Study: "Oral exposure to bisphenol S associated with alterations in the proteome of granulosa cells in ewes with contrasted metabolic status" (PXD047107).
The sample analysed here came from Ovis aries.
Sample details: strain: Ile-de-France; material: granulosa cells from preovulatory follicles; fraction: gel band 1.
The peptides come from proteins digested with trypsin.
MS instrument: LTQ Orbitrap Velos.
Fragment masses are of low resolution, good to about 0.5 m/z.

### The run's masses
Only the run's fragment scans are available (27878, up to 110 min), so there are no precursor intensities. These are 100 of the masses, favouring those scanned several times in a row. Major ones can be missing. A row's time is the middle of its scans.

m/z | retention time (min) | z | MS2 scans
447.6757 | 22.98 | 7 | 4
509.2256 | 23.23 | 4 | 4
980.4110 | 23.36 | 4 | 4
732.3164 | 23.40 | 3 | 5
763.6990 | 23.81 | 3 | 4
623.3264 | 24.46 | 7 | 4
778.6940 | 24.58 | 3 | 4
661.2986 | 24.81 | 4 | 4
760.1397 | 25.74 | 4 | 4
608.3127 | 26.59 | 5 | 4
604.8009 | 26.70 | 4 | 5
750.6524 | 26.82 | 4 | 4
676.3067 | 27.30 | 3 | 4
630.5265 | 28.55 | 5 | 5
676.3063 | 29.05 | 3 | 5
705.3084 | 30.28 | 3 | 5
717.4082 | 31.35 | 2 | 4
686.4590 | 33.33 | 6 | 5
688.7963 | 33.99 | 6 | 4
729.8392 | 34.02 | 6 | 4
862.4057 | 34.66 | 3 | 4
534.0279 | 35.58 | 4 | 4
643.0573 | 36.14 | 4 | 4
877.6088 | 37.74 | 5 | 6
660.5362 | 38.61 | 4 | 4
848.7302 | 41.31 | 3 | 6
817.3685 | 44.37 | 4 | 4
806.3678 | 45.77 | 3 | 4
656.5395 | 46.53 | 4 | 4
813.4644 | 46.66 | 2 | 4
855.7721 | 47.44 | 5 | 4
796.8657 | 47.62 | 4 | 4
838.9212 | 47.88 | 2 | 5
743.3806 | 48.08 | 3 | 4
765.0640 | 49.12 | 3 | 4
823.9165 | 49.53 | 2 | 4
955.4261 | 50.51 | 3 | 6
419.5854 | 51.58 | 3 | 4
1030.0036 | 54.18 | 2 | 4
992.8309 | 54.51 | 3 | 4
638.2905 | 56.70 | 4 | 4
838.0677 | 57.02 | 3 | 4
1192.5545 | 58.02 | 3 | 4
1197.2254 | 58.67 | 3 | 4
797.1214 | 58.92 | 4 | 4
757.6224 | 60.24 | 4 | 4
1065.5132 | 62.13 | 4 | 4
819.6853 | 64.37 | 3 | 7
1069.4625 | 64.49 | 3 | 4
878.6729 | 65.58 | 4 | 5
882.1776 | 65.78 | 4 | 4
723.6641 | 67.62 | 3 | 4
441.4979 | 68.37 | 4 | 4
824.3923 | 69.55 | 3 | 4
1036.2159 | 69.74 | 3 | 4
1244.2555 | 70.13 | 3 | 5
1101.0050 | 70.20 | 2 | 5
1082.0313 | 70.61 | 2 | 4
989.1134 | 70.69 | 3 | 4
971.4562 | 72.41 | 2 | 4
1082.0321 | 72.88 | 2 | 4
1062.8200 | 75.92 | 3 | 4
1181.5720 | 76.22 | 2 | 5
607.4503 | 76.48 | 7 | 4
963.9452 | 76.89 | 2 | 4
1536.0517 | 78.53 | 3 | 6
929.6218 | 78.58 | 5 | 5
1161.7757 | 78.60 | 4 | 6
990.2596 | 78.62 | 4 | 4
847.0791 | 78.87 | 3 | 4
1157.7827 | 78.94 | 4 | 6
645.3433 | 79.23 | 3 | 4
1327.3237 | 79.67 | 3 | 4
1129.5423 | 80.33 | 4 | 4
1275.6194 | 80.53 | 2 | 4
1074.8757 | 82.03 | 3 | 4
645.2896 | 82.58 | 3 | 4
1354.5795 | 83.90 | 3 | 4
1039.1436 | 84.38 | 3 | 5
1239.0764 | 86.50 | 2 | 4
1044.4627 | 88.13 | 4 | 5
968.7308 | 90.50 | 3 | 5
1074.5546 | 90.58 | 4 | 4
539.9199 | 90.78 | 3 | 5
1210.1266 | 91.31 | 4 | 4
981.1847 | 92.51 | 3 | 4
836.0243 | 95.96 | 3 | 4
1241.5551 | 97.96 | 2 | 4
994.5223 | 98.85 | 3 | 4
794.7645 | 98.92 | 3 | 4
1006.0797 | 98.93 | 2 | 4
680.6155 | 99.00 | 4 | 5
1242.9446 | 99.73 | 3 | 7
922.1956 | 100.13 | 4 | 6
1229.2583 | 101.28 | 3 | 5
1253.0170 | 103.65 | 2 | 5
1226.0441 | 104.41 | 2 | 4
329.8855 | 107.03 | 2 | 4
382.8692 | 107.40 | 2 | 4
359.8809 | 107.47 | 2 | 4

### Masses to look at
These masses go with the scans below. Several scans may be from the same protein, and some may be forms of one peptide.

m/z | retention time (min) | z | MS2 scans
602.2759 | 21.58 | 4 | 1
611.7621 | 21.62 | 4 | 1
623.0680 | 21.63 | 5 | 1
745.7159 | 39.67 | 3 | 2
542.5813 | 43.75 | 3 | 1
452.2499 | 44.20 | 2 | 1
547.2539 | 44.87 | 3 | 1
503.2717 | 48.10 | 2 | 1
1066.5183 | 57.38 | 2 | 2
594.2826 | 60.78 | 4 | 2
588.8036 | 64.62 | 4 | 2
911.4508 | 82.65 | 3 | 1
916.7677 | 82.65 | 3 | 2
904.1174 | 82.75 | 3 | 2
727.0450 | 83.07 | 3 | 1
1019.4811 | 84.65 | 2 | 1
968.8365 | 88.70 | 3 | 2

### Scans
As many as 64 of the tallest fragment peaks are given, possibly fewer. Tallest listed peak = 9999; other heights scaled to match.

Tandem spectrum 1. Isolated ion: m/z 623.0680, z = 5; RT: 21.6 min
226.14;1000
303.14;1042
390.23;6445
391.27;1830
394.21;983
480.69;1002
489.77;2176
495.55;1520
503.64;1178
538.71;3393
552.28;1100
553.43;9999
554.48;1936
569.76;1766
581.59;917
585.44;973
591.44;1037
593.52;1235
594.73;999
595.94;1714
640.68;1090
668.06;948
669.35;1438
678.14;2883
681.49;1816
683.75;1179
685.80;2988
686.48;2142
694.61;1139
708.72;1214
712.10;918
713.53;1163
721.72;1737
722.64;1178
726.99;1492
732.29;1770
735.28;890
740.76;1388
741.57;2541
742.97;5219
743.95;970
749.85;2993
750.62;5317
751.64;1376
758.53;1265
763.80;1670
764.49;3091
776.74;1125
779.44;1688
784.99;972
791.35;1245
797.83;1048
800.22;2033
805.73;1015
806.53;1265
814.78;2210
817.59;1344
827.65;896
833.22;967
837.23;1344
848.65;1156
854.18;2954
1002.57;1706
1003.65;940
Sequence: C(cam)DNC(cam)RRPGAEPGNEGSTAHSYNQYSQR
Probability correct: 90%
Ion assignments: 553.43 is y4; 390.23 is y3 or b3; 742.97 is b13^2; 538.71 is b14^3; 749.85 is y13^2; 814.78 is y14^2; 554.48 is y4 13C; 681.49 is y5; 303.14 is y2

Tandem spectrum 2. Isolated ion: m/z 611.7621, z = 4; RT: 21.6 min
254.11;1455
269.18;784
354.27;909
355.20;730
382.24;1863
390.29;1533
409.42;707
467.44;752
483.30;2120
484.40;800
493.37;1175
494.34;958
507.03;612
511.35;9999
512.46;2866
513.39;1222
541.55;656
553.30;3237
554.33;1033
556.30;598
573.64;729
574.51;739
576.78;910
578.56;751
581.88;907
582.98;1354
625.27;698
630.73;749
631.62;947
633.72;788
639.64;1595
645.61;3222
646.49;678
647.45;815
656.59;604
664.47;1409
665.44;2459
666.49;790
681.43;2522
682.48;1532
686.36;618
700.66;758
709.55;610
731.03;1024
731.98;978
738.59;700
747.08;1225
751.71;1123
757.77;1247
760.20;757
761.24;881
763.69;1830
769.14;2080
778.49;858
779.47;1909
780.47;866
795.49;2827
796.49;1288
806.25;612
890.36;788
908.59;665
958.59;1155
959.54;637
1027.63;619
Sequence: unassigned

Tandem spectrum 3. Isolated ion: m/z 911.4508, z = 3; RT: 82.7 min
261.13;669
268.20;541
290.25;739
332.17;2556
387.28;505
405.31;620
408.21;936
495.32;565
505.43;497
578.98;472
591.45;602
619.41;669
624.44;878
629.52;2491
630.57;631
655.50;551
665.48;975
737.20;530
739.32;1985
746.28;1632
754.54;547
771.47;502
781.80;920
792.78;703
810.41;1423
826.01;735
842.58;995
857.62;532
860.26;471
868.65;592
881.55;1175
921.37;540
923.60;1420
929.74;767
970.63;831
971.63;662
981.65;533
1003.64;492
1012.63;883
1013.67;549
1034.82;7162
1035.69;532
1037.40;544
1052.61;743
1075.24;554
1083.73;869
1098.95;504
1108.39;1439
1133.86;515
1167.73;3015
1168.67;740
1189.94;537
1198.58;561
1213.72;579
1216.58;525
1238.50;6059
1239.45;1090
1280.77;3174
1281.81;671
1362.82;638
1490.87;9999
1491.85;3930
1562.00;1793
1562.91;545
Sequence: EKPYFPIPEDYTFIQNVPLEDR + a sodium ion in place of a proton (+21.982 Da) (site open)
Probability correct: 40%
Ion assignments: 1034.82 is y17^2; 1238.50 is y20^2; 629.52 is y5; 1108.39 is y18^2; 842.58 is y7; 665.48 is b5; 1083.73 is y9; 970.63 is y8; 929.74 is y15^2; 1052.61 is b17^2; 290.25 is y2; 630.57 is y5 13C; 1189.94 is y19^2; 857.62 is b7-18

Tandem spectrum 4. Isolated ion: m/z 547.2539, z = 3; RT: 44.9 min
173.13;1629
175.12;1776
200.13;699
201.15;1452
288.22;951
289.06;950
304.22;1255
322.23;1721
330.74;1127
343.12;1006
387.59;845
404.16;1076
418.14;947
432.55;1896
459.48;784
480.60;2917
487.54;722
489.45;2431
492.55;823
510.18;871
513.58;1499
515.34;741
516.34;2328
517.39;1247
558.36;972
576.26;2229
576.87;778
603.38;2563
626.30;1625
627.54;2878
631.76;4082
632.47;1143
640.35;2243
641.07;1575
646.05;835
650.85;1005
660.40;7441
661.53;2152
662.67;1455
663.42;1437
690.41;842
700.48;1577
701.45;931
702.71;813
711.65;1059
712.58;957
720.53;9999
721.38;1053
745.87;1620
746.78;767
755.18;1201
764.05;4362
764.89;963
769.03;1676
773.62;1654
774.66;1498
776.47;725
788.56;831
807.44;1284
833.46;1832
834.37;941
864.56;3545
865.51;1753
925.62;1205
Sequence: LSC(cam)QC(pam)LGFGSGHFR
Probability correct: 90%
Ion assignments: 720.53 is y12^2; 660.40 is y6; 764.05 is y13^2; 864.56 is y8; 603.38 is y5; 489.45 is y9^2; 516.34 is y4; 640.35 is y11^2; 576.26 is y10^2; 661.53 is y6 13C; 833.46 is b7; 175.12 is y1; 865.51 is y8 13C; 322.23 is y2; 201.15 is b2; 663.42 is b5; 807.44 is y7; 304.22 is y2-18; 330.74 is y6^2; 834.37 is b7 13C; 459.48 is y3; 776.47 is b6

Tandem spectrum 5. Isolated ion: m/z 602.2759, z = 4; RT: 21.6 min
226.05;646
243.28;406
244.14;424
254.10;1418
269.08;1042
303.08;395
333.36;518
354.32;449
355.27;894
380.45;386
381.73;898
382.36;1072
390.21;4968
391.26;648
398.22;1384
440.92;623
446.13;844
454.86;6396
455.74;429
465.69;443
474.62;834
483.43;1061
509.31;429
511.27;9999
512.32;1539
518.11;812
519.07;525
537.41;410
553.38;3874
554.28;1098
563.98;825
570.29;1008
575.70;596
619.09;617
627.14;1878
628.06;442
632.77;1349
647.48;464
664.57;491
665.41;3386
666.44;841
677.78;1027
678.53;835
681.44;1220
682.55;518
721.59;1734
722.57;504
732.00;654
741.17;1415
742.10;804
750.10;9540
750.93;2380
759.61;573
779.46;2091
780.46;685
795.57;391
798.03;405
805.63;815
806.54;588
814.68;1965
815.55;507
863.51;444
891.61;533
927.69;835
Relative to scan 1, the neutral mass is about 705.23 Da lighter. Recurring here: scan 1's y4, y5, y13^2 and y14^2.
Sequence: RPGAEPGNEGSTAHSYNQYSQR
Probability correct: 99%
Ion assignments: 511.27 is b5; 750.10 is y13^2; 454.86 is b9^2 or b14^3; 390.21 is y3; 553.38 is y4; 665.41 is b7; 779.46 is b8; 814.68 is y14^2; 721.59 is y12^2; 512.32 is b5 13C; 254.10 is b2; 398.22 is y6^2; 632.77 is y17^3; 681.44 is y5; 554.28 is y4 13C; 382.36 is b4; 483.43 is b10^2 or a5; 677.78 is y11^2; 666.44 is b7 13C; 927.69 is b18^2; 780.46 is b8 13C; 391.26 is y3 13C; 333.36 is b7^2; 682.55 is y5 13C; 647.48 is b7-18; 863.51 is b17^2; 795.57 is y6

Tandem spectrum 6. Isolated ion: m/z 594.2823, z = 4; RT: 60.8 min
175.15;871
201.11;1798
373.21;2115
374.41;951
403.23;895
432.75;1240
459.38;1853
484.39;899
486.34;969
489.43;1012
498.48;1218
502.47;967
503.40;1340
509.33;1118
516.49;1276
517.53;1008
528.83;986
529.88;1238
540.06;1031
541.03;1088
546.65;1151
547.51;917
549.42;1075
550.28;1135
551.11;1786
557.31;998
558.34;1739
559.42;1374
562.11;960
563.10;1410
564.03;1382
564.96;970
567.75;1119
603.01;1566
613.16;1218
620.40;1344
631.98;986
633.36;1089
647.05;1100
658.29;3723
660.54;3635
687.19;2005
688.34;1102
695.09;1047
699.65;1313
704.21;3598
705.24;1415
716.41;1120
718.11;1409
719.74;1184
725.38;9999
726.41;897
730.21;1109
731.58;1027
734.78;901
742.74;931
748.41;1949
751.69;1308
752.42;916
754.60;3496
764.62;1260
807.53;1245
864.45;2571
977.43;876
Compared with scan 4, the neutral mass is about 734.36 Da heavier. Recurring here: scan 4's b2, y1, y3, y4, y6, y7 and y8.
Sequence: LSDSGFKLSC(pam)QC(cam)LGFGSGHFR
Probability correct: 65%
Ion assignments: 725.38 is y19^3; 658.29 is y17^3; 660.54 is y6; 754.60 is y20^3; 864.45 is y8; 459.38 is y3; 201.11 is b2; 699.65 is b12^2; 516.49 is y4; 807.53 is y7; 403.23 is b4; 977.43 is y9; 175.15 is y1

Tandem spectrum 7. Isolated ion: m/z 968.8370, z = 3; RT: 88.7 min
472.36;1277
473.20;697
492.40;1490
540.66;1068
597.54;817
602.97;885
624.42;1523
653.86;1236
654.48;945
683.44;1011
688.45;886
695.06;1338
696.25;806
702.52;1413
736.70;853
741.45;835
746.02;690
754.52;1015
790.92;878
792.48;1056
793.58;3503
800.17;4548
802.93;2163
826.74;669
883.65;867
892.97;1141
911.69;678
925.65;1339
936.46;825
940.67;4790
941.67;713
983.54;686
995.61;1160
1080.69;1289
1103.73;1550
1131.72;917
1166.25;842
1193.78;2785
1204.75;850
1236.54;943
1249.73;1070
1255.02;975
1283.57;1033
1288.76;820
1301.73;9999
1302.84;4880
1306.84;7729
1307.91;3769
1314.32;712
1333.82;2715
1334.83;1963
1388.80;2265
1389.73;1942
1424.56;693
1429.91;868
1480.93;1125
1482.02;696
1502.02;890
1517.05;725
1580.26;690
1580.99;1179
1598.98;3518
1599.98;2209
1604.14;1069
Sequence: LPWARPLTEELPLSPTYFGEDGIFR
Probability correct: 99%
Ion assignments: 1301.73 is y11; 1306.84 is b11; 1302.84 is y11 13C; 940.67 is y8; 800.17 is y14^2; 1307.91 is b11 13C; 1598.98 is y14; 793.58 is y7; 1193.78 is b10; 1388.80 is y12; 1599.98 is y14 13C; 802.93 is b14^2; 1389.73 is y12 13C; 1103.73 is y9; 624.42 is b5; 492.40 is y4; 702.52 is b12^2; 695.06 is y12^2; 1604.14 is b14; 1255.02 is y22^2; 1502.02 is y13; 602.97 is y10^2; 1204.75 is y10; 1288.76 is b11-18; 597.54 is b10^2; 1517.05 is b13; 941.67 is y8 13C

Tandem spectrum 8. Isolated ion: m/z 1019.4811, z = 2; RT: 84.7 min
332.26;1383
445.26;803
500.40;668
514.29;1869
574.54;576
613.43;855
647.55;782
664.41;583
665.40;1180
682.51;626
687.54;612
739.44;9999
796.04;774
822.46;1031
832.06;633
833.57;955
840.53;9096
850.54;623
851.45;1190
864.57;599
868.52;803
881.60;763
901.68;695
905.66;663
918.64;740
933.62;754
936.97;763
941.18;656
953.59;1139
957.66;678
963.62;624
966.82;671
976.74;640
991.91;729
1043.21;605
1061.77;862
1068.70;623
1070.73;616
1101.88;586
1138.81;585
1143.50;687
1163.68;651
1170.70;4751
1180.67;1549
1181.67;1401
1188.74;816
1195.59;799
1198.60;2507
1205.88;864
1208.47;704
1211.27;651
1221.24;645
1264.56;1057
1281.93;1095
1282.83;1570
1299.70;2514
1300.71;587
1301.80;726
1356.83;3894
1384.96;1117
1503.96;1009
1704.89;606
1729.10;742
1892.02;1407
Sequence: GLYSNFWC(cam)GITPQGFYK
Probability correct: 99%
Ion assignments: 739.44 is y6; 840.53 is y7; 1170.70 is y10; 1356.83 is y11; 1299.70 is b11; 1198.60 is b10; 514.29 is y4; 1180.67 is b10-18; 1892.02 is b16; 1181.67 is b10-18 13C; 851.45 is b7-17; 665.40 is b6-17; 953.59 is y8; 822.46 is y7-18; 1503.96 is y12; 868.52 is b7; 682.51 is b6; 850.54 is b7-18; 1704.89 is y14; 1300.71 is b11 13C; 664.41 is b6-18

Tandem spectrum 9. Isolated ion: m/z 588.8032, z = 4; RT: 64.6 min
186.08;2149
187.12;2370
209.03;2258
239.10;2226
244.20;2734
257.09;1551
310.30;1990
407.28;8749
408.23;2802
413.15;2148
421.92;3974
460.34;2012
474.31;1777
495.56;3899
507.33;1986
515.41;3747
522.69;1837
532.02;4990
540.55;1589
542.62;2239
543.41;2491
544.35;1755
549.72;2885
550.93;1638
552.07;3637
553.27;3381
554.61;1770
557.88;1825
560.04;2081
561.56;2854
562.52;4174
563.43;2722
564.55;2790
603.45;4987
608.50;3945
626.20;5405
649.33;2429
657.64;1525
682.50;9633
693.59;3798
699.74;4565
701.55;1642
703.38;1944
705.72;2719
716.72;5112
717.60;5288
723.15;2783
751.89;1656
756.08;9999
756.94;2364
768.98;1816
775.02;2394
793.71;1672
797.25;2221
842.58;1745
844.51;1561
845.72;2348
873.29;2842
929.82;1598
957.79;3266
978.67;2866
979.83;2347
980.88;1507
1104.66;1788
Sequence: NAAHTLPHFLGC(cam)LERLDYPK
Probability correct: 99%
Ion assignments: 756.08 is y12^2; 682.50 is y11^2; 407.28 is y3; 626.20 is y10^2; 699.74 is y17^3; 421.92 is b8^2; 608.50 is b6; 495.56 is b9^2 or b5; 552.07 is b10^2; 873.29 is y14^2; 408.23 is y3 13C; 244.20 is y2; 186.08 is b2; 842.58 is b8; 929.82 is y15^2; 257.09 is b3

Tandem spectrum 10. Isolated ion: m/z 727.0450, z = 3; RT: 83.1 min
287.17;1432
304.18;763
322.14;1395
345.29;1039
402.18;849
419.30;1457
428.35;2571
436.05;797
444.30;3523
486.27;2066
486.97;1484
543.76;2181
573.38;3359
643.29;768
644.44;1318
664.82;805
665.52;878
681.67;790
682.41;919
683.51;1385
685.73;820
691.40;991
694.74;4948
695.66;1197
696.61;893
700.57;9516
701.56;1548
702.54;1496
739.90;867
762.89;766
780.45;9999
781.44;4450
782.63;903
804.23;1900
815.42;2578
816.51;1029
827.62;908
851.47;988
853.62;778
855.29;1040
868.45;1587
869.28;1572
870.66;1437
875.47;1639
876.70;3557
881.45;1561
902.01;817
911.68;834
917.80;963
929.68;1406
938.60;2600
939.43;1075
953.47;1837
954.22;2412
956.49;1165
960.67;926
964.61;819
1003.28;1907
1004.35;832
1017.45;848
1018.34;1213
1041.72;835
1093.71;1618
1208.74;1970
Sequence: FRDFVDALEDRLEEVAVR
Probability correct: 99%
Ion assignments: 780.45 is b6; 700.57 is y12^2; 781.44 is b6 13C; 444.30 is y4; 573.38 is y5; 938.60 is y16^2; 815.42 is y7; 543.76 is y9^2; 1208.74 is b10; 1003.28 is b17^2; 804.23 is b13^2; 1093.71 is b9; 868.45 is b14^2; 881.45 is y15^2; 419.30 is b3; 287.17 is b2-17 or y5^2; 345.29 is y3; 816.51 is y7 13C; 851.47 is b7; 402.18 is b3-17; 964.61 is b8; 664.82 is y11^2; 304.18 is b2

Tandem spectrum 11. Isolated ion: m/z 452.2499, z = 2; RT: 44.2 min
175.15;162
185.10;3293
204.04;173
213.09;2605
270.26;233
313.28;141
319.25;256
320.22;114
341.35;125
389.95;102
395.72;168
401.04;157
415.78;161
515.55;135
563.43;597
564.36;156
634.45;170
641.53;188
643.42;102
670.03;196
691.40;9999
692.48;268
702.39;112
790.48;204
Sequence: LVGADPFGK
Probability correct: 99%
Ion assignments: 691.40 is y7; 185.10 is a2; 213.09 is b2; 563.43 is y5; 692.48 is y7 13C; 270.26 is b3; 790.48 is y8; 564.36 is y5 13C

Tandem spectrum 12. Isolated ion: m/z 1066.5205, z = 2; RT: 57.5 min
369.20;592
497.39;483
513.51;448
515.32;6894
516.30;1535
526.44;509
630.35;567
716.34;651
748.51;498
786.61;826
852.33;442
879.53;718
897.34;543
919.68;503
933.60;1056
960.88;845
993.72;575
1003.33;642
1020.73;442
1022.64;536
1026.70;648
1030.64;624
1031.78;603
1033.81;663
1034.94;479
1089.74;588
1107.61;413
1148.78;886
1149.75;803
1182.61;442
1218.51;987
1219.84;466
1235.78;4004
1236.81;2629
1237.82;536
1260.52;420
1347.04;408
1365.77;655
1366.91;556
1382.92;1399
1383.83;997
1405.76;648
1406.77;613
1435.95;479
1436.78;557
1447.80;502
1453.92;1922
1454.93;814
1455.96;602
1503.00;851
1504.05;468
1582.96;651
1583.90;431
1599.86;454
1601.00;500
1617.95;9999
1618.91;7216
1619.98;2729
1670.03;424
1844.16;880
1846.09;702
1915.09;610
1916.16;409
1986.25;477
Sequence: VLYSSEAFSTNFRDPEAAK
Probability correct: 99%
Ion assignments: 1617.95 is b14; 1618.91 is b14 13C; 515.32 is y5; 1235.78 is y11; 1236.81 is y11 13C; 1453.92 is y13; 516.30 is y5 13C; 1382.92 is y12; 933.60 is y8; 1383.83 is y12 13C; 1148.78 is y10; 1844.16 is b16; 1503.00 is b13; 960.88 is y17^2; 786.61 is y7; 1454.93 is y13 13C; 1149.75 is y10 13C; 879.53 is b8-18; 1365.77 is y12-17; 1582.96 is y14; 1030.64 is y9-17; 1915.09 is b17; 630.35 is y6; 1436.78 is y13-17; 1366.91 is y12-17 13C; 1601.00 is b14-17; 497.39 is y5-18; 1435.95 is y13-18; 1986.25 is b18; 1504.05 is b13 13C; 1599.86 is b14-18; 1583.90 is y14 13C; 1670.03 is y15; 1916.16 is b17 13C

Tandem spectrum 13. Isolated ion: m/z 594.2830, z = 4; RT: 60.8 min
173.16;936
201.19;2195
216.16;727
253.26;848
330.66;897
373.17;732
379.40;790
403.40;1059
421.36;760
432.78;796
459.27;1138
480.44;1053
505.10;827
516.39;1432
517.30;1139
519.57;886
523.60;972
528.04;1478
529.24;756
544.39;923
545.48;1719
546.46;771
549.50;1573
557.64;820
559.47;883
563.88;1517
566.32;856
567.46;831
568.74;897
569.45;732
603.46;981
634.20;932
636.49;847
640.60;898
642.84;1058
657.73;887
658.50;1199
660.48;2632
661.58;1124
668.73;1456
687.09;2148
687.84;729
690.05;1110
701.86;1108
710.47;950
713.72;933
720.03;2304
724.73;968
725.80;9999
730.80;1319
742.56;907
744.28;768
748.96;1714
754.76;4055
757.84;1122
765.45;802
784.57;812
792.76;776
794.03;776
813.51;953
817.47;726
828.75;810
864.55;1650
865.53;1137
Relative to scan 4, this peptide measures about 734.36 Da heavier. Recurring here: that scan's b2, y3, y4, y5, y6 and y8.
Sequence: LSDSGFK(me)LSC(cam)QC(cam)LGFGSGHFR
Probability correct: 70%
Other candidates: LSD(me)SGFKLSC(cam)QC(cam)LGFGSGHFR 15%
Too few site-determining ions to place the modification firmly.
Ion assignments under the best match: 725.80 is y19^3; 754.76 is y20^3; 660.48 is y6; 201.19 is b2; 864.55 is y8; 516.39 is y4; 459.27 is y3; 865.53 is y8 13C; 661.58 is y6 13C; 403.40 is b4; 603.46 is y5; 813.51 is y14^2; 173.16 is a2; 713.72 is y12^2; 784.57 is b14^2; 432.78 is y8^2; 569.45 is y10^2

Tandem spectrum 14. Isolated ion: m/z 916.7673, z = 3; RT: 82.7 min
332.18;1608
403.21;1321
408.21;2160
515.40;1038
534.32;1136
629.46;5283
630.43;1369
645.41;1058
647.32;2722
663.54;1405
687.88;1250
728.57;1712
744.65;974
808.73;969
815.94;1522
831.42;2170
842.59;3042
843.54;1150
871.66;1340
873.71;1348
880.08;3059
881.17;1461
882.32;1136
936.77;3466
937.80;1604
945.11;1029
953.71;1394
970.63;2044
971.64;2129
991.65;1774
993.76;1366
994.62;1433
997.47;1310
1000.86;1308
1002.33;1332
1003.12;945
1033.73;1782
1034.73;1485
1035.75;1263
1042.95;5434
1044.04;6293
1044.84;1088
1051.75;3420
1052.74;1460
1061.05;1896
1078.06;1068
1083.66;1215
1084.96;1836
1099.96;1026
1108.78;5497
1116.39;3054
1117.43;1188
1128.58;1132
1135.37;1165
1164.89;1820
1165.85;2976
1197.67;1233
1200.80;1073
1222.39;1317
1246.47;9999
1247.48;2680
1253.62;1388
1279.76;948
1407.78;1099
Sequence: EKPYFPIPEDYTFIQNVPLEDR plus a calcium ion in place of two protons (+37.947 Da), site not determined
Probability correct: 90%
Ion assignments: 1246.47 is y20^2; 1042.95 is y17^2; 629.46 is y5; 1051.75 is b17-18^2; 880.08 is y14-18^2; 1116.39 is y18^2; 842.59 is y7; 1165.85 is b19^2; 970.63 is y8; 728.57 is y6; 630.43 is y5 13C; 1197.67 is y19^2; 1083.66 is y9; 843.54 is y7 13C; 515.40 is y4-17; 945.11 is b15-18^2

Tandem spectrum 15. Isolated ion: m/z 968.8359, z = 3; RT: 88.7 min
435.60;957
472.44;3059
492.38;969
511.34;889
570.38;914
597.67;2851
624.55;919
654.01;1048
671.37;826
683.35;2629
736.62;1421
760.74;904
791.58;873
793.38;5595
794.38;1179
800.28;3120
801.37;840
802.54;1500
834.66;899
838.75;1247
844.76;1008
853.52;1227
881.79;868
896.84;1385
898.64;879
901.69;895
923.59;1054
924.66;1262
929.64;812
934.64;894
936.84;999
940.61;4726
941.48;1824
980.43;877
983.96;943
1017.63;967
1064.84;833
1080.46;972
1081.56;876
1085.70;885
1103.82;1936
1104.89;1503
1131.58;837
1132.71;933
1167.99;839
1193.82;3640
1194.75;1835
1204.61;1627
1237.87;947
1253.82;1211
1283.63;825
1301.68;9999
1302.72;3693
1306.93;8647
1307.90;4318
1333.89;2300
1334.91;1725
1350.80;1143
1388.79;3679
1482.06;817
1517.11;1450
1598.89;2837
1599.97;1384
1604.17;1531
Same precursor as scan 7 and at about the same time. Recurring here: that scan's y7, y8, y9, y10, y11, y12, y14 and y14^2.
Sequence: LPWARPLTEELPLSPTYFGEDGIFR
Probability correct: 99%
Ion assignments: 1301.68 is y11; 1306.93 is b11; 793.38 is y7; 940.61 is y8; 1307.90 is b11 13C; 1302.72 is y11 13C; 1388.79 is y12; 1193.82 is b10; 800.28 is y14^2; 597.67 is b10^2; 1598.89 is y14; 1103.82 is y9; 1194.75 is b10 13C; 941.48 is y8 13C; 1204.61 is y10; 1604.17 is b14; 1104.89 is y9 13C; 802.54 is b14^2; 1517.11 is b13; 736.62 is y6; 1599.97 is y14 13C; 794.38 is y7 13C; 923.59 is y8-17; 654.01 is b11^2; 492.38 is y4; 435.60 is y3; 624.55 is b5; 834.66 is b7; 901.69 is b16^2; 1064.84 is b9

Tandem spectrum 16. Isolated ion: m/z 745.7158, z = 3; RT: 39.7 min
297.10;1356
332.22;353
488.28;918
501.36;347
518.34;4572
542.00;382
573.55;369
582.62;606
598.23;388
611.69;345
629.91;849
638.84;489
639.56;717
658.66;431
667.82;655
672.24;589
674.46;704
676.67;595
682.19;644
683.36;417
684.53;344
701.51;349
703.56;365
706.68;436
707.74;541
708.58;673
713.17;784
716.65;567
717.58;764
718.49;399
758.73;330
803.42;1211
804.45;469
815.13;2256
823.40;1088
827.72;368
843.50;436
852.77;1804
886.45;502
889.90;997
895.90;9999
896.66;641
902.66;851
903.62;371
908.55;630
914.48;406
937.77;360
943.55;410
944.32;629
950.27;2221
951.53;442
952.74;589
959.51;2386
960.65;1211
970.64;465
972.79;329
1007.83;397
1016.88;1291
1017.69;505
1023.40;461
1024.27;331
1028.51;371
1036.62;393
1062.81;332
Sequence: GREPGTPQPAATLGVEDQVQGK
Probability correct: 99%
Ion assignments: 959.51 is y9; 1016.88 is b20^2; 960.65 is y9 13C; 803.42 is y7; 823.40 is b8; 889.90 is y18-17^2 or y18-18^2; 629.91 is b13-18^2; 674.46 is y6; 638.84 is b13^2; 804.45 is y7 13C; 598.23 is b6; 332.22 is y3

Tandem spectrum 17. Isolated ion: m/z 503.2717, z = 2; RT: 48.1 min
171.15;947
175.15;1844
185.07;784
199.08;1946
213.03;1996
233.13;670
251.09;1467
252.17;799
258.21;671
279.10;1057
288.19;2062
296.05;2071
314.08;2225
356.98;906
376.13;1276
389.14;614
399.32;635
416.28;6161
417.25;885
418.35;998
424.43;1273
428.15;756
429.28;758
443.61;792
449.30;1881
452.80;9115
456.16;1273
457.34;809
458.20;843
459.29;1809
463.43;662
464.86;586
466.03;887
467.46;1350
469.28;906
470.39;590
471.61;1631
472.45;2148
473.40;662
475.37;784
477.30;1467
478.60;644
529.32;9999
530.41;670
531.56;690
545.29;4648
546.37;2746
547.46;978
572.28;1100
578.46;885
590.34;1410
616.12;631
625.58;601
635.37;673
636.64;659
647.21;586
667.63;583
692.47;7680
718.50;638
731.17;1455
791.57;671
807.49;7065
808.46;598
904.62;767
Sequence: TPDYLQIR
Probability correct: 99%
Ion assignments: 529.32 is y4; 452.80 is y7^2; 692.47 is y5; 807.49 is y6; 416.28 is y3; 314.08 is b3; 296.05 is b3-18; 288.19 is y2; 199.08 is b2; 175.15 is y1; 459.29 is b4-18; 477.30 is b4; 590.34 is b5; 572.28 is b5-18; 171.15 is a2; 417.25 is y3 13C; 904.62 is y7; 530.41 is y4 13C; 718.50 is b6; 399.32 is y3-17; 808.46 is y6 13C

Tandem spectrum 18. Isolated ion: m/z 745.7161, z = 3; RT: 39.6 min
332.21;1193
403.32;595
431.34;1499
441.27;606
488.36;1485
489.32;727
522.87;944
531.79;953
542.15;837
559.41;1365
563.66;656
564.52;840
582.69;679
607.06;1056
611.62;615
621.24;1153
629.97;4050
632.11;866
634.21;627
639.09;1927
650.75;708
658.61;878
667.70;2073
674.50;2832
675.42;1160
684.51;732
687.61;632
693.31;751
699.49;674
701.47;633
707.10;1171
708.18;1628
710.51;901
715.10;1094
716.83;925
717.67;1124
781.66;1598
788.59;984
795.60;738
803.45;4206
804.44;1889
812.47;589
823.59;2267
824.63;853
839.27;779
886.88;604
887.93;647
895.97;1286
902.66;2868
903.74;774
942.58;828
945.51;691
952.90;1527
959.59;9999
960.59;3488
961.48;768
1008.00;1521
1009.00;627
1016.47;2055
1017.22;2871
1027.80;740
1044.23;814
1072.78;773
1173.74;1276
Same precursor as scan 16 and at about the same time. Shared peaks include that scan's b8, b13^2, b20^2, y3, y6, y7 and y9.
Sequence: GREPGTPQPAATLGVEDQVQGK
Probability correct: 99%
Ion assignments: 959.59 is y9; 803.45 is y7; 629.97 is b13-18^2; 960.59 is y9 13C; 674.50 is y6; 823.59 is b8; 667.70 is b14^2; 1016.47 is b20^2; 639.09 is b13^2; 804.44 is y7 13C; 708.18 is b15-18^2; 781.66 is b16^2; 952.90 is b19^2; 431.34 is y4; 559.41 is y5; 1173.74 is y11; 332.21 is y3; 707.10 is y14^2; 675.42 is y6 13C; 531.79 is b11^2; 522.87 is b11-18^2; 658.61 is y13^2 or b14-18^2; 824.63 is b8 13C; 942.58 is y9-17; 839.27 is b17^2; 1072.78 is y10; 582.69 is b12^2

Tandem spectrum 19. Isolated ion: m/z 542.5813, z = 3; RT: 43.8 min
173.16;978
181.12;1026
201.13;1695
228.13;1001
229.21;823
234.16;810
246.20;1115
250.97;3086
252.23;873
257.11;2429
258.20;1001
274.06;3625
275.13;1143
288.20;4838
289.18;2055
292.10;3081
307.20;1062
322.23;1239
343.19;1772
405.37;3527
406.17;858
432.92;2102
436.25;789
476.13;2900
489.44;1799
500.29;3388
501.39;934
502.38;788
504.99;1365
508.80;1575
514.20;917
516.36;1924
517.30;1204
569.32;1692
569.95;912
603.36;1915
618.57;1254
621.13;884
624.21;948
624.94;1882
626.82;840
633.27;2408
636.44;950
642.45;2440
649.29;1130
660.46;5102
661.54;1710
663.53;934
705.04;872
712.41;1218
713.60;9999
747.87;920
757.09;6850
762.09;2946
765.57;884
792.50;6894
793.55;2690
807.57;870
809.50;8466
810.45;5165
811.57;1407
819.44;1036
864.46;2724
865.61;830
Against scan 4, the neutral mass is about 14.02 Da lighter. The peaks in common include scan 4's b2, y2, y4, y5, y6, y7 and y8. Moved by the same mass, divided by the ion's charge: scan 4's b5 to 649.29, b7 to 819.44, y10^2 to 569.32, y11^2 to 633.27, y12^2 to 713.60.
Sequence: LSC(cam)QC(cam)LGFGSGHFR
Probability correct: 99%
Ion assignments: 713.60 is y12^2; 757.09 is y13^2; 660.46 is y6; 864.46 is y8; 633.27 is y11^2; 432.92 is y8^2; 516.36 is y4; 603.36 is y5; 489.44 is y9^2 or b4; 343.19 is b3-18; 661.54 is y6 13C; 201.13 is b2; 569.32 is y10^2; 322.23 is y2; 649.29 is b5; 819.44 is b7; 173.16 is a2; 807.57 is y7; 865.61 is y8 13C

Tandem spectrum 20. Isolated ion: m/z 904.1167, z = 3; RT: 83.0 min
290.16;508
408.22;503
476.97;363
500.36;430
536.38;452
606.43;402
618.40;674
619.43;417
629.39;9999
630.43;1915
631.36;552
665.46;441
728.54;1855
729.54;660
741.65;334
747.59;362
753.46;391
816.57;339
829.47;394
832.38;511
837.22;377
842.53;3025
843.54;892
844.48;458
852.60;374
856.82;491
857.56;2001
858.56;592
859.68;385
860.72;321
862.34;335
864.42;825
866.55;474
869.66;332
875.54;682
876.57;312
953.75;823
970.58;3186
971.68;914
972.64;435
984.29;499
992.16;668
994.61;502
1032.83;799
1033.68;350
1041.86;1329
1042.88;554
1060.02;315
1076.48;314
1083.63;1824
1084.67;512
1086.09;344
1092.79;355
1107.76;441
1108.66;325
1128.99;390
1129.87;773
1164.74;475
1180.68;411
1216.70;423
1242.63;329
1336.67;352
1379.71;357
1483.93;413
Relative to scan 14, this peptide measures about 37.95 Da lighter. Recurring here: scan 14's y5, y6, y7, y8 and y9.
Sequence: EKPYFPIPEDYTFIQNVPLEDR
Probability correct: 99%
Ion assignments: 629.39 is y5; 970.58 is y8; 842.53 is y7; 857.56 is b7-18; 630.43 is y5 13C; 728.54 is y6; 1083.63 is y9; 1041.86 is b17^2; 971.68 is y8 13C; 843.54 is y7 13C; 875.54 is b7; 992.16 is b16^2; 729.54 is y6 13C; 290.16 is y2; 665.46 is b5; 500.36 is b4-18; 1216.70 is b10; 1379.71 is b11; 876.57 is b7 13C

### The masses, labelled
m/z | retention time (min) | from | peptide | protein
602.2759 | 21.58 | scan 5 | RPGAEPGNEGSTAHSYNQYSQR | Fibronectin (A0A6P3E1Q0)
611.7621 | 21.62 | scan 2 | unlabelled | -
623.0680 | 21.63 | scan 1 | C(cam)DNC(cam)RRPGAEPGNEGSTAHSYNQYSQR | Fibronectin (A0A6P3E1Q0)
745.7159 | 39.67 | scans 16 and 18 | GREPGTPQPAATLGVEDQVQGK | Pre-B-cell leukemia transcription factor-interacting protein 1 (A0A836APS2)
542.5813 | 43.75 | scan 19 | LSC(cam)QC(cam)LGFGSGHFR | Fibronectin (A0A6P3E1Q0)
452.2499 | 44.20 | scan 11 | LVGADPFGK | Glycosyl transferase family 25 domain-containing protein (A0A836A924)
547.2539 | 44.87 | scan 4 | LSC(cam)QC(pam)LGFGSGHFR | Fibronectin (A0A6P3E1Q0)
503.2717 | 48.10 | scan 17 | TPDYLQIR | Glycosyl transferase family 25 domain-containing protein (A0A836A924)
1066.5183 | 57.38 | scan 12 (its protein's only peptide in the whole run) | VLYSSEAFSTNFRDPEAAK | Serpin domain-containing protein (A0A835ZYK2) (rests on one peptide)
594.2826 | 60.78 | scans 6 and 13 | LSDSGFK(me)LSC(cam)QC(cam)LGFGSGHFR (site uncertain) | Fibronectin (A0A6P3E1Q0)
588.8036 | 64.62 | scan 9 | NAAHTLPHFLGC(cam)LERLDYPK | Glycosyl transferase family 25 domain-containing protein (A0A836A924)
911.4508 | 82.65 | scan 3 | EKPYFPIPEDYTFIQNVPLEDR + a sodium ion in place of a proton (+21.982 Da) (site open) (only a guess) | HNRNPU, if the peptide is right
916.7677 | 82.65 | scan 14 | EKPYFPIPEDYTFIQNVPLEDR with a calcium ion in place of two protons (+37.947 Da); the site is not settled | HNRNPU
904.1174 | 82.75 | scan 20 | EKPYFPIPEDYTFIQNVPLEDR | HNRNPU
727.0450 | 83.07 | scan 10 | FRDFVDALEDRLEEVAVR | Pre-B-cell leukemia transcription factor-interacting protein 1 (A0A836APS2)
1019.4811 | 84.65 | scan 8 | GLYSNFWC(cam)GITPQGFYK | Glycosyl transferase family 25 domain-containing protein (A0A836A924)
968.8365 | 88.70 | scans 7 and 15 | LPWARPLTEELPLSPTYFGEDGIFR | Pre-B-cell leukemia transcription factor-interacting protein 1 (A0A836APS2)

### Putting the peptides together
- Scans 1, 4, 5, 13 and 19: 4 peptides of Fibronectin (JEQ12_009821, A0A6P3E1Q0). These scans cover residues 2135-2155 and 2241-2267 of its 2297 residues. Scan 6 may belong here too.
- Scans 7, 10, 15, 16 and 18: 3 peptides of Pre-B-cell leukemia transcription factor-interacting protein 1 (JEQ12_000934, A0A836APS2). These scans cover residues 165-186, 625-649 and 655-672 of its 726 residues.
- Scans 8, 9, 11 and 17: 4 peptides of Glycosyl transferase family 25 domain-containing protein (JEQ12_003945, A0A836A924). These scans cover residues 63-82, 197-213, 215-222 and 510-518 of its 626 residues.